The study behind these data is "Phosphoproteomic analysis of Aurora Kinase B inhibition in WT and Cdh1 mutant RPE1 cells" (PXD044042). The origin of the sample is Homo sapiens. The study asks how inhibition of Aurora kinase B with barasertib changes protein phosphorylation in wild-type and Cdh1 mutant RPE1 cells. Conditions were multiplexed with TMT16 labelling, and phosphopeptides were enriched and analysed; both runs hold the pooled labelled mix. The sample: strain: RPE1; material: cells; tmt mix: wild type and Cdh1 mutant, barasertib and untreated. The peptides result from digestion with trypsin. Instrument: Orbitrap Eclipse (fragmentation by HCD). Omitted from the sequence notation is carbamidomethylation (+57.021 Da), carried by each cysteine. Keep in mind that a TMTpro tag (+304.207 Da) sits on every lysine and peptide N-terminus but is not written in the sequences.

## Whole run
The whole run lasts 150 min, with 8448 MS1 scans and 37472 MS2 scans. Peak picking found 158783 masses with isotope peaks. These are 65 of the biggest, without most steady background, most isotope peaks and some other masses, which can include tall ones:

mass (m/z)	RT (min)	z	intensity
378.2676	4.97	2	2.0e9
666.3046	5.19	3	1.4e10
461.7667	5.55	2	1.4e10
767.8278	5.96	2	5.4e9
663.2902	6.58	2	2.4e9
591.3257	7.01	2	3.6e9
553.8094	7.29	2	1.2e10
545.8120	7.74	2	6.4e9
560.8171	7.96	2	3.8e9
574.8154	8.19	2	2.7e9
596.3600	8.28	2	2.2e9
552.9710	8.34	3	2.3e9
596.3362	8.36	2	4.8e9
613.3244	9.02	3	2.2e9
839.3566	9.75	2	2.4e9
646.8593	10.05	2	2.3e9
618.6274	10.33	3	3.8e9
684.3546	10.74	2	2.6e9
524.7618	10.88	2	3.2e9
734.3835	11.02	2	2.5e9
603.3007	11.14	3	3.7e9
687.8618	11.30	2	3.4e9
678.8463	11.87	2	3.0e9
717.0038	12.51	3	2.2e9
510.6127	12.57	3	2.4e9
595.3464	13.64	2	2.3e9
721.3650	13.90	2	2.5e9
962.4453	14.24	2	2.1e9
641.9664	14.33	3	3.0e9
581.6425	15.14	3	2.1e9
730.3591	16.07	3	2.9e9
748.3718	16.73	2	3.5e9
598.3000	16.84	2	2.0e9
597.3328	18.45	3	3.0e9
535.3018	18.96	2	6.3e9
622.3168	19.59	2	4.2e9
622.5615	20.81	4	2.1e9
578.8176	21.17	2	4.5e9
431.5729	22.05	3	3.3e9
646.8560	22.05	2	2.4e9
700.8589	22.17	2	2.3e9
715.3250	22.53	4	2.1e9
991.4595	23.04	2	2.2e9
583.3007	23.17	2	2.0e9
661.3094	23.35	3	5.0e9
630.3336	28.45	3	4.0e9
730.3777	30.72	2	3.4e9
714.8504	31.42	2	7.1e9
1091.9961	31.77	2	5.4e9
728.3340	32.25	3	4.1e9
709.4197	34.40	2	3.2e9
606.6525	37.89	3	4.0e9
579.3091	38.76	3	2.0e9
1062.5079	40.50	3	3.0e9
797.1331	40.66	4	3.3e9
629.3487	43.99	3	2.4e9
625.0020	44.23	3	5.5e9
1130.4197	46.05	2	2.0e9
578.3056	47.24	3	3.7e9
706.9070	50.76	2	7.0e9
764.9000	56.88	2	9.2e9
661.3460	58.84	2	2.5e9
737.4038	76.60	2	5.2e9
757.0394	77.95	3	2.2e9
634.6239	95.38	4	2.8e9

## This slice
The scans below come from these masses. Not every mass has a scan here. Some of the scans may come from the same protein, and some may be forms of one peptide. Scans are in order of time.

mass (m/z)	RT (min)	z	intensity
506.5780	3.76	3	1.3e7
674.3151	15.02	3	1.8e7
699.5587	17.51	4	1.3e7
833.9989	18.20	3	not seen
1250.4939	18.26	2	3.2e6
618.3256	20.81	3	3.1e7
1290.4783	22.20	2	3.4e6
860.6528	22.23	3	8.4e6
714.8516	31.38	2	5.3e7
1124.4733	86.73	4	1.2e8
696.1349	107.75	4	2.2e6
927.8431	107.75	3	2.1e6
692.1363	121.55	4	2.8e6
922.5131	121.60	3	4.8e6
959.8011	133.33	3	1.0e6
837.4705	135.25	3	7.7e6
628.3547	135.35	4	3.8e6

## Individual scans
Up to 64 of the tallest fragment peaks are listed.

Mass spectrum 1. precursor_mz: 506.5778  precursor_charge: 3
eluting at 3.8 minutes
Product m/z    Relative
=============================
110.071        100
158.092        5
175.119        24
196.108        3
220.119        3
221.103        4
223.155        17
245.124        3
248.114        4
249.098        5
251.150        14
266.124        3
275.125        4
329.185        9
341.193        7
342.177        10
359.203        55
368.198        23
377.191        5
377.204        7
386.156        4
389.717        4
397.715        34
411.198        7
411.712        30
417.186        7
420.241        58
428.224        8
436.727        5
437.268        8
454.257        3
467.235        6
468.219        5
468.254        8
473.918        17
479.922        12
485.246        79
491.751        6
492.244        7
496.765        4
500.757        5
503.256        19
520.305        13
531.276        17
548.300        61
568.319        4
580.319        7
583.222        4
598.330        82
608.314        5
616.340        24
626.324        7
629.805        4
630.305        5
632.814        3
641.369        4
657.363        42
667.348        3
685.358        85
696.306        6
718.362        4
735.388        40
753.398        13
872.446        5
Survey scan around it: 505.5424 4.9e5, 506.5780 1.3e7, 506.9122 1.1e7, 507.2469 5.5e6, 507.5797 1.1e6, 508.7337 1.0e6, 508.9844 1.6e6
Annotation: 110.071 imm H, 158.092 y1-NH3, 175.119 y1, 223.155 int. HL-CO, 245.124 y2-NH3, 251.150 int. HL, 266.124 int. QH, 275.125 int. HH, 341.193 y3-H2O, 342.177 y3-NH3, 359.203 y3, 368.198 y7-H3PO4^2, 411.712 b4^2, 417.186 y7^2, 420.241 b1, 428.224 y4-H3PO4, 436.727 y8-H3PO4^2, 468.254 b5^2, 473.918 parent-H3PO4^3, 485.246 y5-H3PO4, 496.765 b6^2, 500.757 y9-H3PO4^2, 520.305 a2, 531.276 b2-NH3, 548.300 b2, 583.222 y5, 598.330 y6-H3PO4, 657.363 a3, 667.348 b3-H2O, 685.358 b3, 696.306 y6, 735.388 y7-H3PO4, 872.446 y8-H3PO4
Plausible peptides: {"DQHHLGS[Phospho]PSR": 0.99}

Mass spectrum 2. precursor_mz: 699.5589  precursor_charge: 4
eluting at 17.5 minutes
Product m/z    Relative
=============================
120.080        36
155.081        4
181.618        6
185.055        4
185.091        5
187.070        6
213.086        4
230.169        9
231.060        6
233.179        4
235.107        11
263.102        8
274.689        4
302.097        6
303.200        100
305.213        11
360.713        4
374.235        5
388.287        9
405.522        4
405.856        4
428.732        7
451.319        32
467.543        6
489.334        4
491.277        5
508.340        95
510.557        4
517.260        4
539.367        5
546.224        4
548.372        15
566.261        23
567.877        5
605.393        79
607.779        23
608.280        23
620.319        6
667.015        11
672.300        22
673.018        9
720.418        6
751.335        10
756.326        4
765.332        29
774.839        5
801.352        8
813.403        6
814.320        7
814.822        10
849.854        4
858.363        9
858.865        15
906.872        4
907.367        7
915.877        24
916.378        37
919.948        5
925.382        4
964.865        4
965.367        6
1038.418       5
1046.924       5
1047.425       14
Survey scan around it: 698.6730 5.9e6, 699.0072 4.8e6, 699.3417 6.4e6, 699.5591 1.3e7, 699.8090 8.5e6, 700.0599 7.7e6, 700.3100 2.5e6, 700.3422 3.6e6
Annotation: 120.080 imm F, 155.081 int. PG, 185.091 int. DP-CO, 187.070 int. EG, 213.086 int. DP, 231.060 int. DD, 235.107 int. DF-CO, 263.102 int. DF, 302.097 int. ADD, 303.200 y3^2, 305.213 cleaved tag, 360.713 y4^2, 428.732 b4^2, 451.319 y1, 508.340 y2, 566.261 b6^2, 605.393 y3, 607.779 b7-H3PO4^2, 608.280 b7-H3PO4^2 13C, 672.300 b8-H3PO4^2, 720.418 y4, 765.332 b10-H3PO4^2, 814.320 b10^2, 814.822 b10^2 13C, 858.363 b12-H3PO4^2, 858.865 b12-H3PO4^2 13C, 915.877 b13-H3PO4^2, 916.378 b13-H3PO4^2 13C, 964.865 b13^2, 965.367 b13^2 13C, 1046.924 b15-H3PO4^2
Plausible peptides: {"EREHCDT[Phospho]EGEADDFDPGK": 0.99}

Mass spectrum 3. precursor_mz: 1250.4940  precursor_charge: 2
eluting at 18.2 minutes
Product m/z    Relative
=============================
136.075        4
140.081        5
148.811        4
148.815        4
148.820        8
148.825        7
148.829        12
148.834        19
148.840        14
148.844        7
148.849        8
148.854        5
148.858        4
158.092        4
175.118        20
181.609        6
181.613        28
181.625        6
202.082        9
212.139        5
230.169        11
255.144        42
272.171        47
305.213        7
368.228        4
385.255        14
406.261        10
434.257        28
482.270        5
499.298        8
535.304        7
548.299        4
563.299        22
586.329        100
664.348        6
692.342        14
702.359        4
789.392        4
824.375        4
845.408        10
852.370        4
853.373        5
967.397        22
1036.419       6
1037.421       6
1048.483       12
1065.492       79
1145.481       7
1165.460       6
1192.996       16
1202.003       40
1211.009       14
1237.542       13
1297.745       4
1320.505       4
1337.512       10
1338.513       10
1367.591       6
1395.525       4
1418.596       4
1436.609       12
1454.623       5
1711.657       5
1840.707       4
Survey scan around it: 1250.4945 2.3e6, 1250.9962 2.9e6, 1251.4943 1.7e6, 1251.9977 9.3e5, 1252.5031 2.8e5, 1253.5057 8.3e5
Annotation: 136.075 imm Y, 158.092 y1-NH3, 175.118 y1, 202.082 int. SN, 255.144 y2-NH3, 272.171 y2, 305.213 cleaved tag, 368.228 y3-NH3, 385.255 y3, 406.261 a1, 434.257 b1, 482.270 y4-NH3, 499.298 y4, 535.304 a2, 563.299 b2, 586.329 y5, 664.348 a3, 692.342 b3, 824.375 a4, 845.408 y8, 852.370 b4, 967.397 b5, 1036.419 b6-H3PO4, 1037.421 b6-H3PO4 13C, 1065.492 y10, 1165.460 b7-H3PO4, 1237.542 y12, 1337.512 b9-H3PO4, 1338.513 b9-H3PO4 13C
Plausible peptides: {"EEECDS[Phospho]EGDGYGSDSNIPR": 0.99}

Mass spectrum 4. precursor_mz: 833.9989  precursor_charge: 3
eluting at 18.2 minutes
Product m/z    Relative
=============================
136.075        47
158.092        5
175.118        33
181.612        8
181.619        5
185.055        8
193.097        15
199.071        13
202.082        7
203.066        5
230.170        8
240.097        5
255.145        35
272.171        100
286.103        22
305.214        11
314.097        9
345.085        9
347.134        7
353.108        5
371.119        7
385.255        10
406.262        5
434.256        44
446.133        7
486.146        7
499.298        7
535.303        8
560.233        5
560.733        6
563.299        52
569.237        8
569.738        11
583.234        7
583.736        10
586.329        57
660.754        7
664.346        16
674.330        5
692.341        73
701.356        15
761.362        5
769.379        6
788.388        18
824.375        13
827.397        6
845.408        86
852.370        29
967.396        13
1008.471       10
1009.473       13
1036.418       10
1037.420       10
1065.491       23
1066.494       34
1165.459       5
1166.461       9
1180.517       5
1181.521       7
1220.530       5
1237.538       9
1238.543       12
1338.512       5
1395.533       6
Same neutral mass as scan 3, in a different charge state and at about the same time. Recurring here: that scan's y1, y2, y3, y4, y5, y8, y10 and y12.
Annotation: 136.075 imm Y, 158.092 y1-NH3, 175.118 y1, 185.055 int. SD-H2O, 202.082 int. SN, 203.066 int. SD, 255.145 y2-NH3, 272.171 y2, 305.214 cleaved tag, 385.255 y3, 406.262 a1, 434.256 b1, 499.298 y4, 535.303 a2, 563.299 b2, 586.329 y5, 664.346 a3, 674.330 b3-H2O, 692.341 b3, 701.356 y6, 788.388 y7, 824.375 a4, 827.397 y8-H2O, 845.408 y8, 852.370 b4, 967.396 b5, 1008.471 y9, 1036.418 b6-H3PO4, 1037.420 b6-H3PO4 13C, 1065.491 y10, 1165.459 b7-H3PO4, 1180.517 y11, 1237.538 y12, 1238.543 y12 13C
Plausible peptides: {"EEECDS[Phospho]EGDGYGSDSNIPR": 0.99}

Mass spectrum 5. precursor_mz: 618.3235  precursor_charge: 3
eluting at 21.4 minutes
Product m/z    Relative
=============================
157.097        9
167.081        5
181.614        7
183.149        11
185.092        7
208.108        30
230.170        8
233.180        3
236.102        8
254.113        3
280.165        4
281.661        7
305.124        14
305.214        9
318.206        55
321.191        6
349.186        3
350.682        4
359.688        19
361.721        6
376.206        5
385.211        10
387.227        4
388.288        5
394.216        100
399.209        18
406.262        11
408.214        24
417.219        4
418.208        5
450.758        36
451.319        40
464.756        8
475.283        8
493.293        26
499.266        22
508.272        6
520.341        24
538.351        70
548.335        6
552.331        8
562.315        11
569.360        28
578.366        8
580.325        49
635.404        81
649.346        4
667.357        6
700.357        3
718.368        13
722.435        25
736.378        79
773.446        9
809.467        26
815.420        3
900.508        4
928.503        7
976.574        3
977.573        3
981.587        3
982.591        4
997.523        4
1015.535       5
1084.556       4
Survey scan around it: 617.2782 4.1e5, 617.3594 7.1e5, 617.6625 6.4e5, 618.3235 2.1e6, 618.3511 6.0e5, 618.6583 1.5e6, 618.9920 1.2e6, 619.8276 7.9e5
Annotation: 157.097 int. SP-CO, 167.081 int. SP-H2O, 185.092 int. SP, 305.214 cleaved tag, 318.206 y3^2, 361.721 y4^2, 385.211 int. PLSS, 406.262 b1, 451.319 y1, 475.283 b2-H2O, 493.293 b2, 520.341 y2-H2O, 538.351 y2, 552.331 a3, 562.315 b3-H2O, 580.325 b3, 635.404 y3, 649.346 b4-H2O, 667.357 b4, 722.435 y4, 736.378 b5-H3PO4, 809.467 y5
Plausible peptides: {"TSSSS[Phospho]PLSSPSK": 0.98}

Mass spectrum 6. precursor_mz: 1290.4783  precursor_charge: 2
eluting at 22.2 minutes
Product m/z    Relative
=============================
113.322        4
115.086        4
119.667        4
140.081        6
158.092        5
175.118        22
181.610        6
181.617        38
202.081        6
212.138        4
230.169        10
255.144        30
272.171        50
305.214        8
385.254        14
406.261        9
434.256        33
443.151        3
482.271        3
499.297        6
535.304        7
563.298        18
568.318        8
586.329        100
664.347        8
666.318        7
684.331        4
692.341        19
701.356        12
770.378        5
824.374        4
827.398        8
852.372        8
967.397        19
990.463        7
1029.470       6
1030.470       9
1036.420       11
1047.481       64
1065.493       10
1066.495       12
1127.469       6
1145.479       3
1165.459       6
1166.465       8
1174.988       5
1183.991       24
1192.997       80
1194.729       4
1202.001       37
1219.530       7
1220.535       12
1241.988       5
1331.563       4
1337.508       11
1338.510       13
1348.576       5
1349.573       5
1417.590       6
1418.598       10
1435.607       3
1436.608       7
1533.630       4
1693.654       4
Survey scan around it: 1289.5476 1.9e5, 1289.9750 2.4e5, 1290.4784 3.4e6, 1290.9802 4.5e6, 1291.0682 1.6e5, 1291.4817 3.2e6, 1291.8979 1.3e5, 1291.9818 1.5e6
Compared with scan 4, the neutral mass is about 79.97 Da heavier. Shared peaks include that scan's b4, b5, y1, y2, y3, y4, y5 and y6.
Annotation: 158.092 y1-NH3, 175.118 y1, 202.081 int. SN, 255.144 y2-NH3, 272.171 y2, 305.214 cleaved tag, 385.254 y3, 406.261 a1, 434.256 b1, 482.271 y4-NH3, 499.297 y4, 535.304 a2, 563.298 b2, 568.318 y5-H2O, 586.329 y5, 664.347 a3, 684.331 y6-NH3, 692.341 b3, 701.356 y6, 770.378 y7-H3PO4, 824.374 a4, 827.398 y8-H3PO4, 852.372 b4, 967.397 b5, 990.463 y9-H3PO4, 1036.420 b6-H3PO4, 1047.481 y10-H3PO4, 1165.459 b7-H3PO4, 1166.465 b7-H3PO4 13C, 1219.530 y12-H3PO4, 1337.508 b9-H3PO4, 1338.510 b9-H3PO4 13C, 1348.576 y13-H3PO4, 1349.573 y13-H3PO4 13C
Plausible peptides: {"EEECDS[Phospho]EGDGYGS[Phospho]DSNIPR": 0.99}

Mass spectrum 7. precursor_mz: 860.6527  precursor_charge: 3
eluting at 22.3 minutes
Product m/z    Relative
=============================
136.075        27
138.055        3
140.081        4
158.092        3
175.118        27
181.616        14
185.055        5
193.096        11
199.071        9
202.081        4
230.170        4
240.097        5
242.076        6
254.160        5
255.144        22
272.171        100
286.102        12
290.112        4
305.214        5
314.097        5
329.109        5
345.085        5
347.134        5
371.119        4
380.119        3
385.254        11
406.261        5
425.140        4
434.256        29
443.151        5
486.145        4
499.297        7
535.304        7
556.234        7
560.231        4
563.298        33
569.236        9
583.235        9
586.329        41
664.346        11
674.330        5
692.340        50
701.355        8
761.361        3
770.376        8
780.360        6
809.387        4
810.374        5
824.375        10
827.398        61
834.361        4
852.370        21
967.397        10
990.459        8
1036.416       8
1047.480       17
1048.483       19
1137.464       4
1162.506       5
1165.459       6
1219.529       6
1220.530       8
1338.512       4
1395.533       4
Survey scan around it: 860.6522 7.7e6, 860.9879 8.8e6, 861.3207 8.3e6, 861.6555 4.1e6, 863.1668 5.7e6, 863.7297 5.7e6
The same neutral mass as scan 6, at another charge and at about the same time. Shared peaks include that scan's b4, b5, y1, y2, y3, y4, y5 and y6.
Annotation: 136.075 imm Y, 158.092 y1-NH3, 175.118 y1, 202.081 int. SN, 254.160 y2-H2O, 255.144 y2-NH3, 272.171 y2, 305.214 cleaved tag, 385.254 y3, 406.261 a1, 434.256 b1, 499.297 y4, 535.304 a2, 563.298 b2, 586.329 y5, 664.346 a3, 674.330 b3-H2O, 692.340 b3, 701.355 y6, 770.376 y7-H3PO4, 824.375 a4, 827.398 y8-H3PO4, 834.361 b4-H2O, 852.370 b4, 967.397 b5, 990.459 y9-H3PO4, 1036.416 b6-H3PO4, 1047.480 y10-H3PO4, 1048.483 y10-H3PO4 13C, 1162.506 y11-H3PO4, 1165.459 b7-H3PO4, 1219.529 y12-H3PO4, 1220.530 y12-H3PO4 13C
Plausible peptides: {"EEECDS[Phospho]EGDGYGS[Phospho]DSNIPR": 0.99}

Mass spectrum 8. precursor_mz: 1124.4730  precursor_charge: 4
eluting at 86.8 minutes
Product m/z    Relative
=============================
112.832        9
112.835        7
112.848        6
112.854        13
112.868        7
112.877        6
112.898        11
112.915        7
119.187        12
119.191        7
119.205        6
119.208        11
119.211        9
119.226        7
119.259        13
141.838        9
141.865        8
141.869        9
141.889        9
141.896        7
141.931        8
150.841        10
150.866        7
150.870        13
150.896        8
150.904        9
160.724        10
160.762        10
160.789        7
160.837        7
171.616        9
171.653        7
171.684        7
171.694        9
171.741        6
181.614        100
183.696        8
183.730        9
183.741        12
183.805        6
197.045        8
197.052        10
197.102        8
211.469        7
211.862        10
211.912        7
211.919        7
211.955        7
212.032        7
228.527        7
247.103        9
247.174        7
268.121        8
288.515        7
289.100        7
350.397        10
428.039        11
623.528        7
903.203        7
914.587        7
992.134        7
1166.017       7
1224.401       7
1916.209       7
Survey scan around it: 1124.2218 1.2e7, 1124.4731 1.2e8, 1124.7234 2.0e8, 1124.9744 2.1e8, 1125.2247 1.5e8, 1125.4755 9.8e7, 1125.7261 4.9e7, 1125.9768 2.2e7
Annotation: none made
Plausible peptides: no reliable match

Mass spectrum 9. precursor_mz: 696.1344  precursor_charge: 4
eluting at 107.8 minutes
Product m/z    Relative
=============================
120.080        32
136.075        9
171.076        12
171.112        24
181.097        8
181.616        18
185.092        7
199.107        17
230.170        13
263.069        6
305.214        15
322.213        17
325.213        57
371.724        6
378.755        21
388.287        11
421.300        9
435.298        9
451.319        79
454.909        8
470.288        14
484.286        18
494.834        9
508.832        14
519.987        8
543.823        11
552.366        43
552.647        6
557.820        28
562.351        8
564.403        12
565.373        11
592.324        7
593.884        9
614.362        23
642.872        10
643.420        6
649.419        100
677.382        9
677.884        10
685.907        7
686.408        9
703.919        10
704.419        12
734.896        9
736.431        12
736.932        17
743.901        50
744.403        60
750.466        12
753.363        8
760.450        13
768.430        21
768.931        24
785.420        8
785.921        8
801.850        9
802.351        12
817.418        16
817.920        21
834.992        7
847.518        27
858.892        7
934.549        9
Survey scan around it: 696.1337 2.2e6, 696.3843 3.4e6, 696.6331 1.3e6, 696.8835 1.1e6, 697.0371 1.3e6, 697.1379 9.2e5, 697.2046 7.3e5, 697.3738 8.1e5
Annotation: 120.080 imm F, 171.112 int. LG, 181.097 int. PT-H2O, 185.092 int. SP, 199.107 int. PT, 263.069 int. DM[Oxidation], 305.214 cleaved tag, 322.213 b3-H3PO4^2, 325.213 y3^2, 378.755 b4-H3PO4^2, 435.298 b5-H3PO4^2, 451.319 y1, 484.286 b5^2, 508.832 b6-H3PO4^2, 552.366 y2, 557.820 b6^2, 565.373 b7-H3PO4^2, 593.884 b8-H3PO4^2, 614.362 b7^2, 642.872 b8^2, 643.420 b3-H3PO4, 649.419 y3, 677.382 b9-H2O^2, 677.884 b9-H2O^2 13C, 734.896 b10-H2O^2, 743.901 b10^2, 744.403 b10^2 13C, 750.466 y4, 768.430 b11-H3PO4^2, 768.931 b11-H3PO4^2 13C, 817.418 b11^2, 817.920 b11^2 13C, 847.518 y5, 934.549 y6
Plausible peptides: {"RLS[Phospho]LLFLGSDM[Oxidation]ITSPTPTK": 0.99}

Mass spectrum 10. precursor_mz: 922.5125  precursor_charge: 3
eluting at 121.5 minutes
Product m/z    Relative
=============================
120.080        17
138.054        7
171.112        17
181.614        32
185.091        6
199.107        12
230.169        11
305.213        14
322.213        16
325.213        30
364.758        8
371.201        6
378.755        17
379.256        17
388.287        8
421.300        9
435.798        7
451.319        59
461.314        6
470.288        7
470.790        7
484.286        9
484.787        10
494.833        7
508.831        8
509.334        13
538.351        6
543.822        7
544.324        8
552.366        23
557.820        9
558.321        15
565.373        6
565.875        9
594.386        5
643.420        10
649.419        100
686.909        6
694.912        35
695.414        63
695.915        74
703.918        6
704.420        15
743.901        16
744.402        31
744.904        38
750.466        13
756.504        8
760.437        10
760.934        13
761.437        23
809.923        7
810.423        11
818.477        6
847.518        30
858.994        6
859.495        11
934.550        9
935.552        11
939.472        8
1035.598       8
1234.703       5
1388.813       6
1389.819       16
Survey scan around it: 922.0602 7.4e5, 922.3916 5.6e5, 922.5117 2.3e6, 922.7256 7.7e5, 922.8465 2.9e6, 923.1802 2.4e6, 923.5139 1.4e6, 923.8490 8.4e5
Against scan 9, the neutral mass is about 15.99 Da lighter. The peaks in common include scan 9's b10^2, y1, y2, y3, y3^2, y4, y5 and y6.
Annotation: 120.080 imm F, 171.112 int. LG, 185.091 int. SP, 199.107 int. PT, 305.213 cleaved tag, 322.213 b3-H3PO4^2, 325.213 y3^2, 371.201 b3^2, 378.755 b4-H3PO4^2, 451.319 y1, 461.314 b1, 484.286 b5^2, 484.787 b5^2 13C, 508.831 b6-H3PO4^2, 552.366 y2, 557.820 b6^2, 565.373 b7-H3PO4^2, 643.420 b3-H3PO4, 649.419 y3, 694.912 b10-H3PO4^2, 743.901 b10^2, 750.466 y4, 756.504 b4-H3PO4, 760.437 b11-H3PO4^2, 760.934 b11-H3PO4^2 13C, 761.437 b11-H3PO4^2 13C2, 847.518 y5, 934.550 y6, 935.552 y6 13C, 1035.598 y7, 1388.813 b10-H3PO4
Plausible peptides: {"RLS[Phospho]LLFLGSDMITSPTPTK": 0.99}

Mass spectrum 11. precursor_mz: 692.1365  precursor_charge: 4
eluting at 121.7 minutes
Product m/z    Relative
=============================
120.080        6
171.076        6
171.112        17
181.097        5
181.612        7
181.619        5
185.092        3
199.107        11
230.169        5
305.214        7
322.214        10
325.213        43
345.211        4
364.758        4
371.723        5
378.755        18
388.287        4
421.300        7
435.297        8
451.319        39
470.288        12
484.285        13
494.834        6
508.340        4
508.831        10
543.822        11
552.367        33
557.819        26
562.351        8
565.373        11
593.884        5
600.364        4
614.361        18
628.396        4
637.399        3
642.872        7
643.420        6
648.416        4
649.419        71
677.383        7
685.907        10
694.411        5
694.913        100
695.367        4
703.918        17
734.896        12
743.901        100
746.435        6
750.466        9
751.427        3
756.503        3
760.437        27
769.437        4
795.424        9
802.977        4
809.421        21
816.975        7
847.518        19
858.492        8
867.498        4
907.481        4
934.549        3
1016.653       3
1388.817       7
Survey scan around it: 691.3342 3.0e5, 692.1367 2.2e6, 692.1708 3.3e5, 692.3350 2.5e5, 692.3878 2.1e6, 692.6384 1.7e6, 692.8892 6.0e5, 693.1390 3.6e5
The same neutral mass as scan 10, at another charge and at about the same time. Shared peaks include scan 10's b10^2, y1, y2, y3, y3^2, y4, y5 and y6.
Annotation: 120.080 imm F, 171.112 int. LG, 181.097 int. PT-H2O, 185.092 int. SP, 199.107 int. PT, 305.214 cleaved tag, 322.214 b3-H3PO4^2, 325.213 y3^2, 378.755 b4-H3PO4^2, 435.297 b5-H3PO4^2, 451.319 y1, 484.285 b5^2, 508.831 b6-H3PO4^2, 552.367 y2, 557.819 b6^2, 565.373 b7-H3PO4^2, 593.884 b8-H3PO4^2, 614.361 b7^2, 637.399 b9-H3PO4^2, 642.872 b8^2, 643.420 b3-H3PO4, 649.419 y3, 677.383 b9-H2O^2, 694.913 b10-H3PO4^2, 734.896 b10-H2O^2, 743.901 b10^2, 750.466 y4, 756.503 b4-H3PO4, 760.437 b11-H3PO4^2, 809.421 b11^2, 816.975 b12-H3PO4^2, 847.518 y5, 867.498 b13-H3PO4^2, 907.481 b13-H2O^2, 934.549 y6, 1016.653 b6-H3PO4, 1388.817 b10-H3PO4
Plausible peptides: {"RLS[Phospho]LLFLGSDMITSPTPTK": 0.99}

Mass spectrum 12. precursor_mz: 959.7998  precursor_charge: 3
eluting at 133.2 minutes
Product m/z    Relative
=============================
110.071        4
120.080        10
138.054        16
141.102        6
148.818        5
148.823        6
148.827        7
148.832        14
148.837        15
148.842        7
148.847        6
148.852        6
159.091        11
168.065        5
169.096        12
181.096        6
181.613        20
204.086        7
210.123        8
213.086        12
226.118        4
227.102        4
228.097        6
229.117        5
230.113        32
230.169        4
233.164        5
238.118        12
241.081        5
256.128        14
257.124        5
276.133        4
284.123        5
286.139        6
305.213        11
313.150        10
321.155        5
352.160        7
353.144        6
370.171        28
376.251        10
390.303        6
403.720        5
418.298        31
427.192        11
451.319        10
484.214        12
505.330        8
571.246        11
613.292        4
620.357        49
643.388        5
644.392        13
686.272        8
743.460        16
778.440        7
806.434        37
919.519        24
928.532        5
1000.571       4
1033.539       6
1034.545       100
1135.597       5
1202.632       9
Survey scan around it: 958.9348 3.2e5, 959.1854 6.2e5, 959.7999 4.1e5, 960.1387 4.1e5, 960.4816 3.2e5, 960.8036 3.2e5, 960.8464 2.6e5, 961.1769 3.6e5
Annotation: 159.091 imm W, 305.213 cleaved tag, 390.303 a1, 418.298 b1, 643.388 y6, 644.392 b3, 743.460 b4, 928.532 y8
Plausible peptides: {"LPEVPPS[Phospho]EEEEQ[Deamidated]EAWVNALLGR": 0.40}

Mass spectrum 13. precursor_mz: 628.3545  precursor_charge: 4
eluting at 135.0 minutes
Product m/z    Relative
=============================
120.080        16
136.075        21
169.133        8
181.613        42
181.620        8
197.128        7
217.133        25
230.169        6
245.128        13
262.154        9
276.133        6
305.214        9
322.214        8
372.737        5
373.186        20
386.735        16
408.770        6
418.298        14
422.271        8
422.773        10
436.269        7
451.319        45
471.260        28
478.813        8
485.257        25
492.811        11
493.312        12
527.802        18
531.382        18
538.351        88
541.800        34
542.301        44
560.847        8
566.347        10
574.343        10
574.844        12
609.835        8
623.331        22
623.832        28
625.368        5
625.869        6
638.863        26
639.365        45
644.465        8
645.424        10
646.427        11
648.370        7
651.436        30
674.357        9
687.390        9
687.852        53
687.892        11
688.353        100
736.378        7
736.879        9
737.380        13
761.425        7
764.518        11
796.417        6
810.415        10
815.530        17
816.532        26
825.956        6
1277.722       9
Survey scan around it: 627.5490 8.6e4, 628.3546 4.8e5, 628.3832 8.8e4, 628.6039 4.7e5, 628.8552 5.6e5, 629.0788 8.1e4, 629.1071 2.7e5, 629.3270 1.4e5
Annotation: 120.080 imm F, 136.075 imm Y, 305.214 cleaved tag, 322.214 b3-H3PO4^2, 373.186 int. PFQ, 386.735 b4-H3PO4^2, 436.269 b5-H3PO4^2, 451.319 y1, 485.257 b5^2, 492.811 b6-H3PO4^2, 493.312 b6-H3PO4^2 13C, 538.351 y2, 541.800 b6^2, 542.301 b6^2 13C, 574.343 b7-H3PO4^2, 574.844 b7-H3PO4^2 13C, 623.331 b7^2, 623.832 b7^2 13C, 638.863 b8-H3PO4^2, 651.436 y3, 687.390 b9-H3PO4^2, 687.852 b8^2, 687.892 b9-H3PO4^2 13C, 736.378 b9^2, 736.879 b9^2 13C, 737.380 b9^2 13C2, 764.518 y4
Plausible peptides: {"RLS[Phospho]EVIYEPFQLLSK": 0.98}

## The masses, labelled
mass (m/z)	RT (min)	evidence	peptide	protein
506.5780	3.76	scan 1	DQHHLGS[Phospho]PSR	BRD9
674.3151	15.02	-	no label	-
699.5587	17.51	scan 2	EREHCDT[Phospho]EGEADDFDPGK	BRD9
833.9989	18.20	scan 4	EEECDS[Phospho]EGDGYGSDSNIPR	TEX2
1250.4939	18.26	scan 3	EEECDS[Phospho]EGDGYGSDSNIPR	TEX2
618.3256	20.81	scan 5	TSSSS[Phospho]PLSSPSK	TEX2
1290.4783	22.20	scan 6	EEECDS[Phospho]EGDGYGS[Phospho]DSNIPR	TEX2
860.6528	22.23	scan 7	EEECDS[Phospho]EGDGYGS[Phospho]DSNIPR	TEX2
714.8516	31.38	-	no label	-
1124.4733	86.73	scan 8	no label	-
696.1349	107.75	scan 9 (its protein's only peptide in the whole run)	RLS[Phospho]LLFLGSDM[Oxidation]ITSPTPTK	RGL1 (rests on one peptide)
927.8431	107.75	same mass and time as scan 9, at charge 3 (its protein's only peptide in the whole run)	RLS[Phospho]LLFLGSDM[Oxidation]ITSPTPTK	RGL1 (rests on one peptide)
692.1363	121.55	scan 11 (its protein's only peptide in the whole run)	RLS[Phospho]LLFLGSDMITSPTPTK	RGL1 (rests on one peptide)
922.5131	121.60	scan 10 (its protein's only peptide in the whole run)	RLS[Phospho]LLFLGSDMITSPTPTK	RGL1 (rests on one peptide)
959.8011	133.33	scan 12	LPEVPPS[Phospho]EEEEQ[Deamidated]EAWVNALLGR (only a guess)	TEX2, if the peptide is right
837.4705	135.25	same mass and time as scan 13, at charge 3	RLS[Phospho]EVIYEPFQLLSK	TEX2
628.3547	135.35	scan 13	RLS[Phospho]EVIYEPFQLLSK	TEX2

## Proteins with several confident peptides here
- Scans 1 and 2: 2 peptides of Bromodomain-containing protein 9 (BRD9, Q9H8M2). These scans cover residues 97-114 and 560-569 of its 597 residues.
- Scans 3, 4, 5, 6, 7 and 13: 3 peptides of Testis-expressed protein 2 (TEX2, Q8IWB9). These scans cover residues 158-169, 293-307 and 348-366 of its 1127 residues. Scan 12 may belong here too.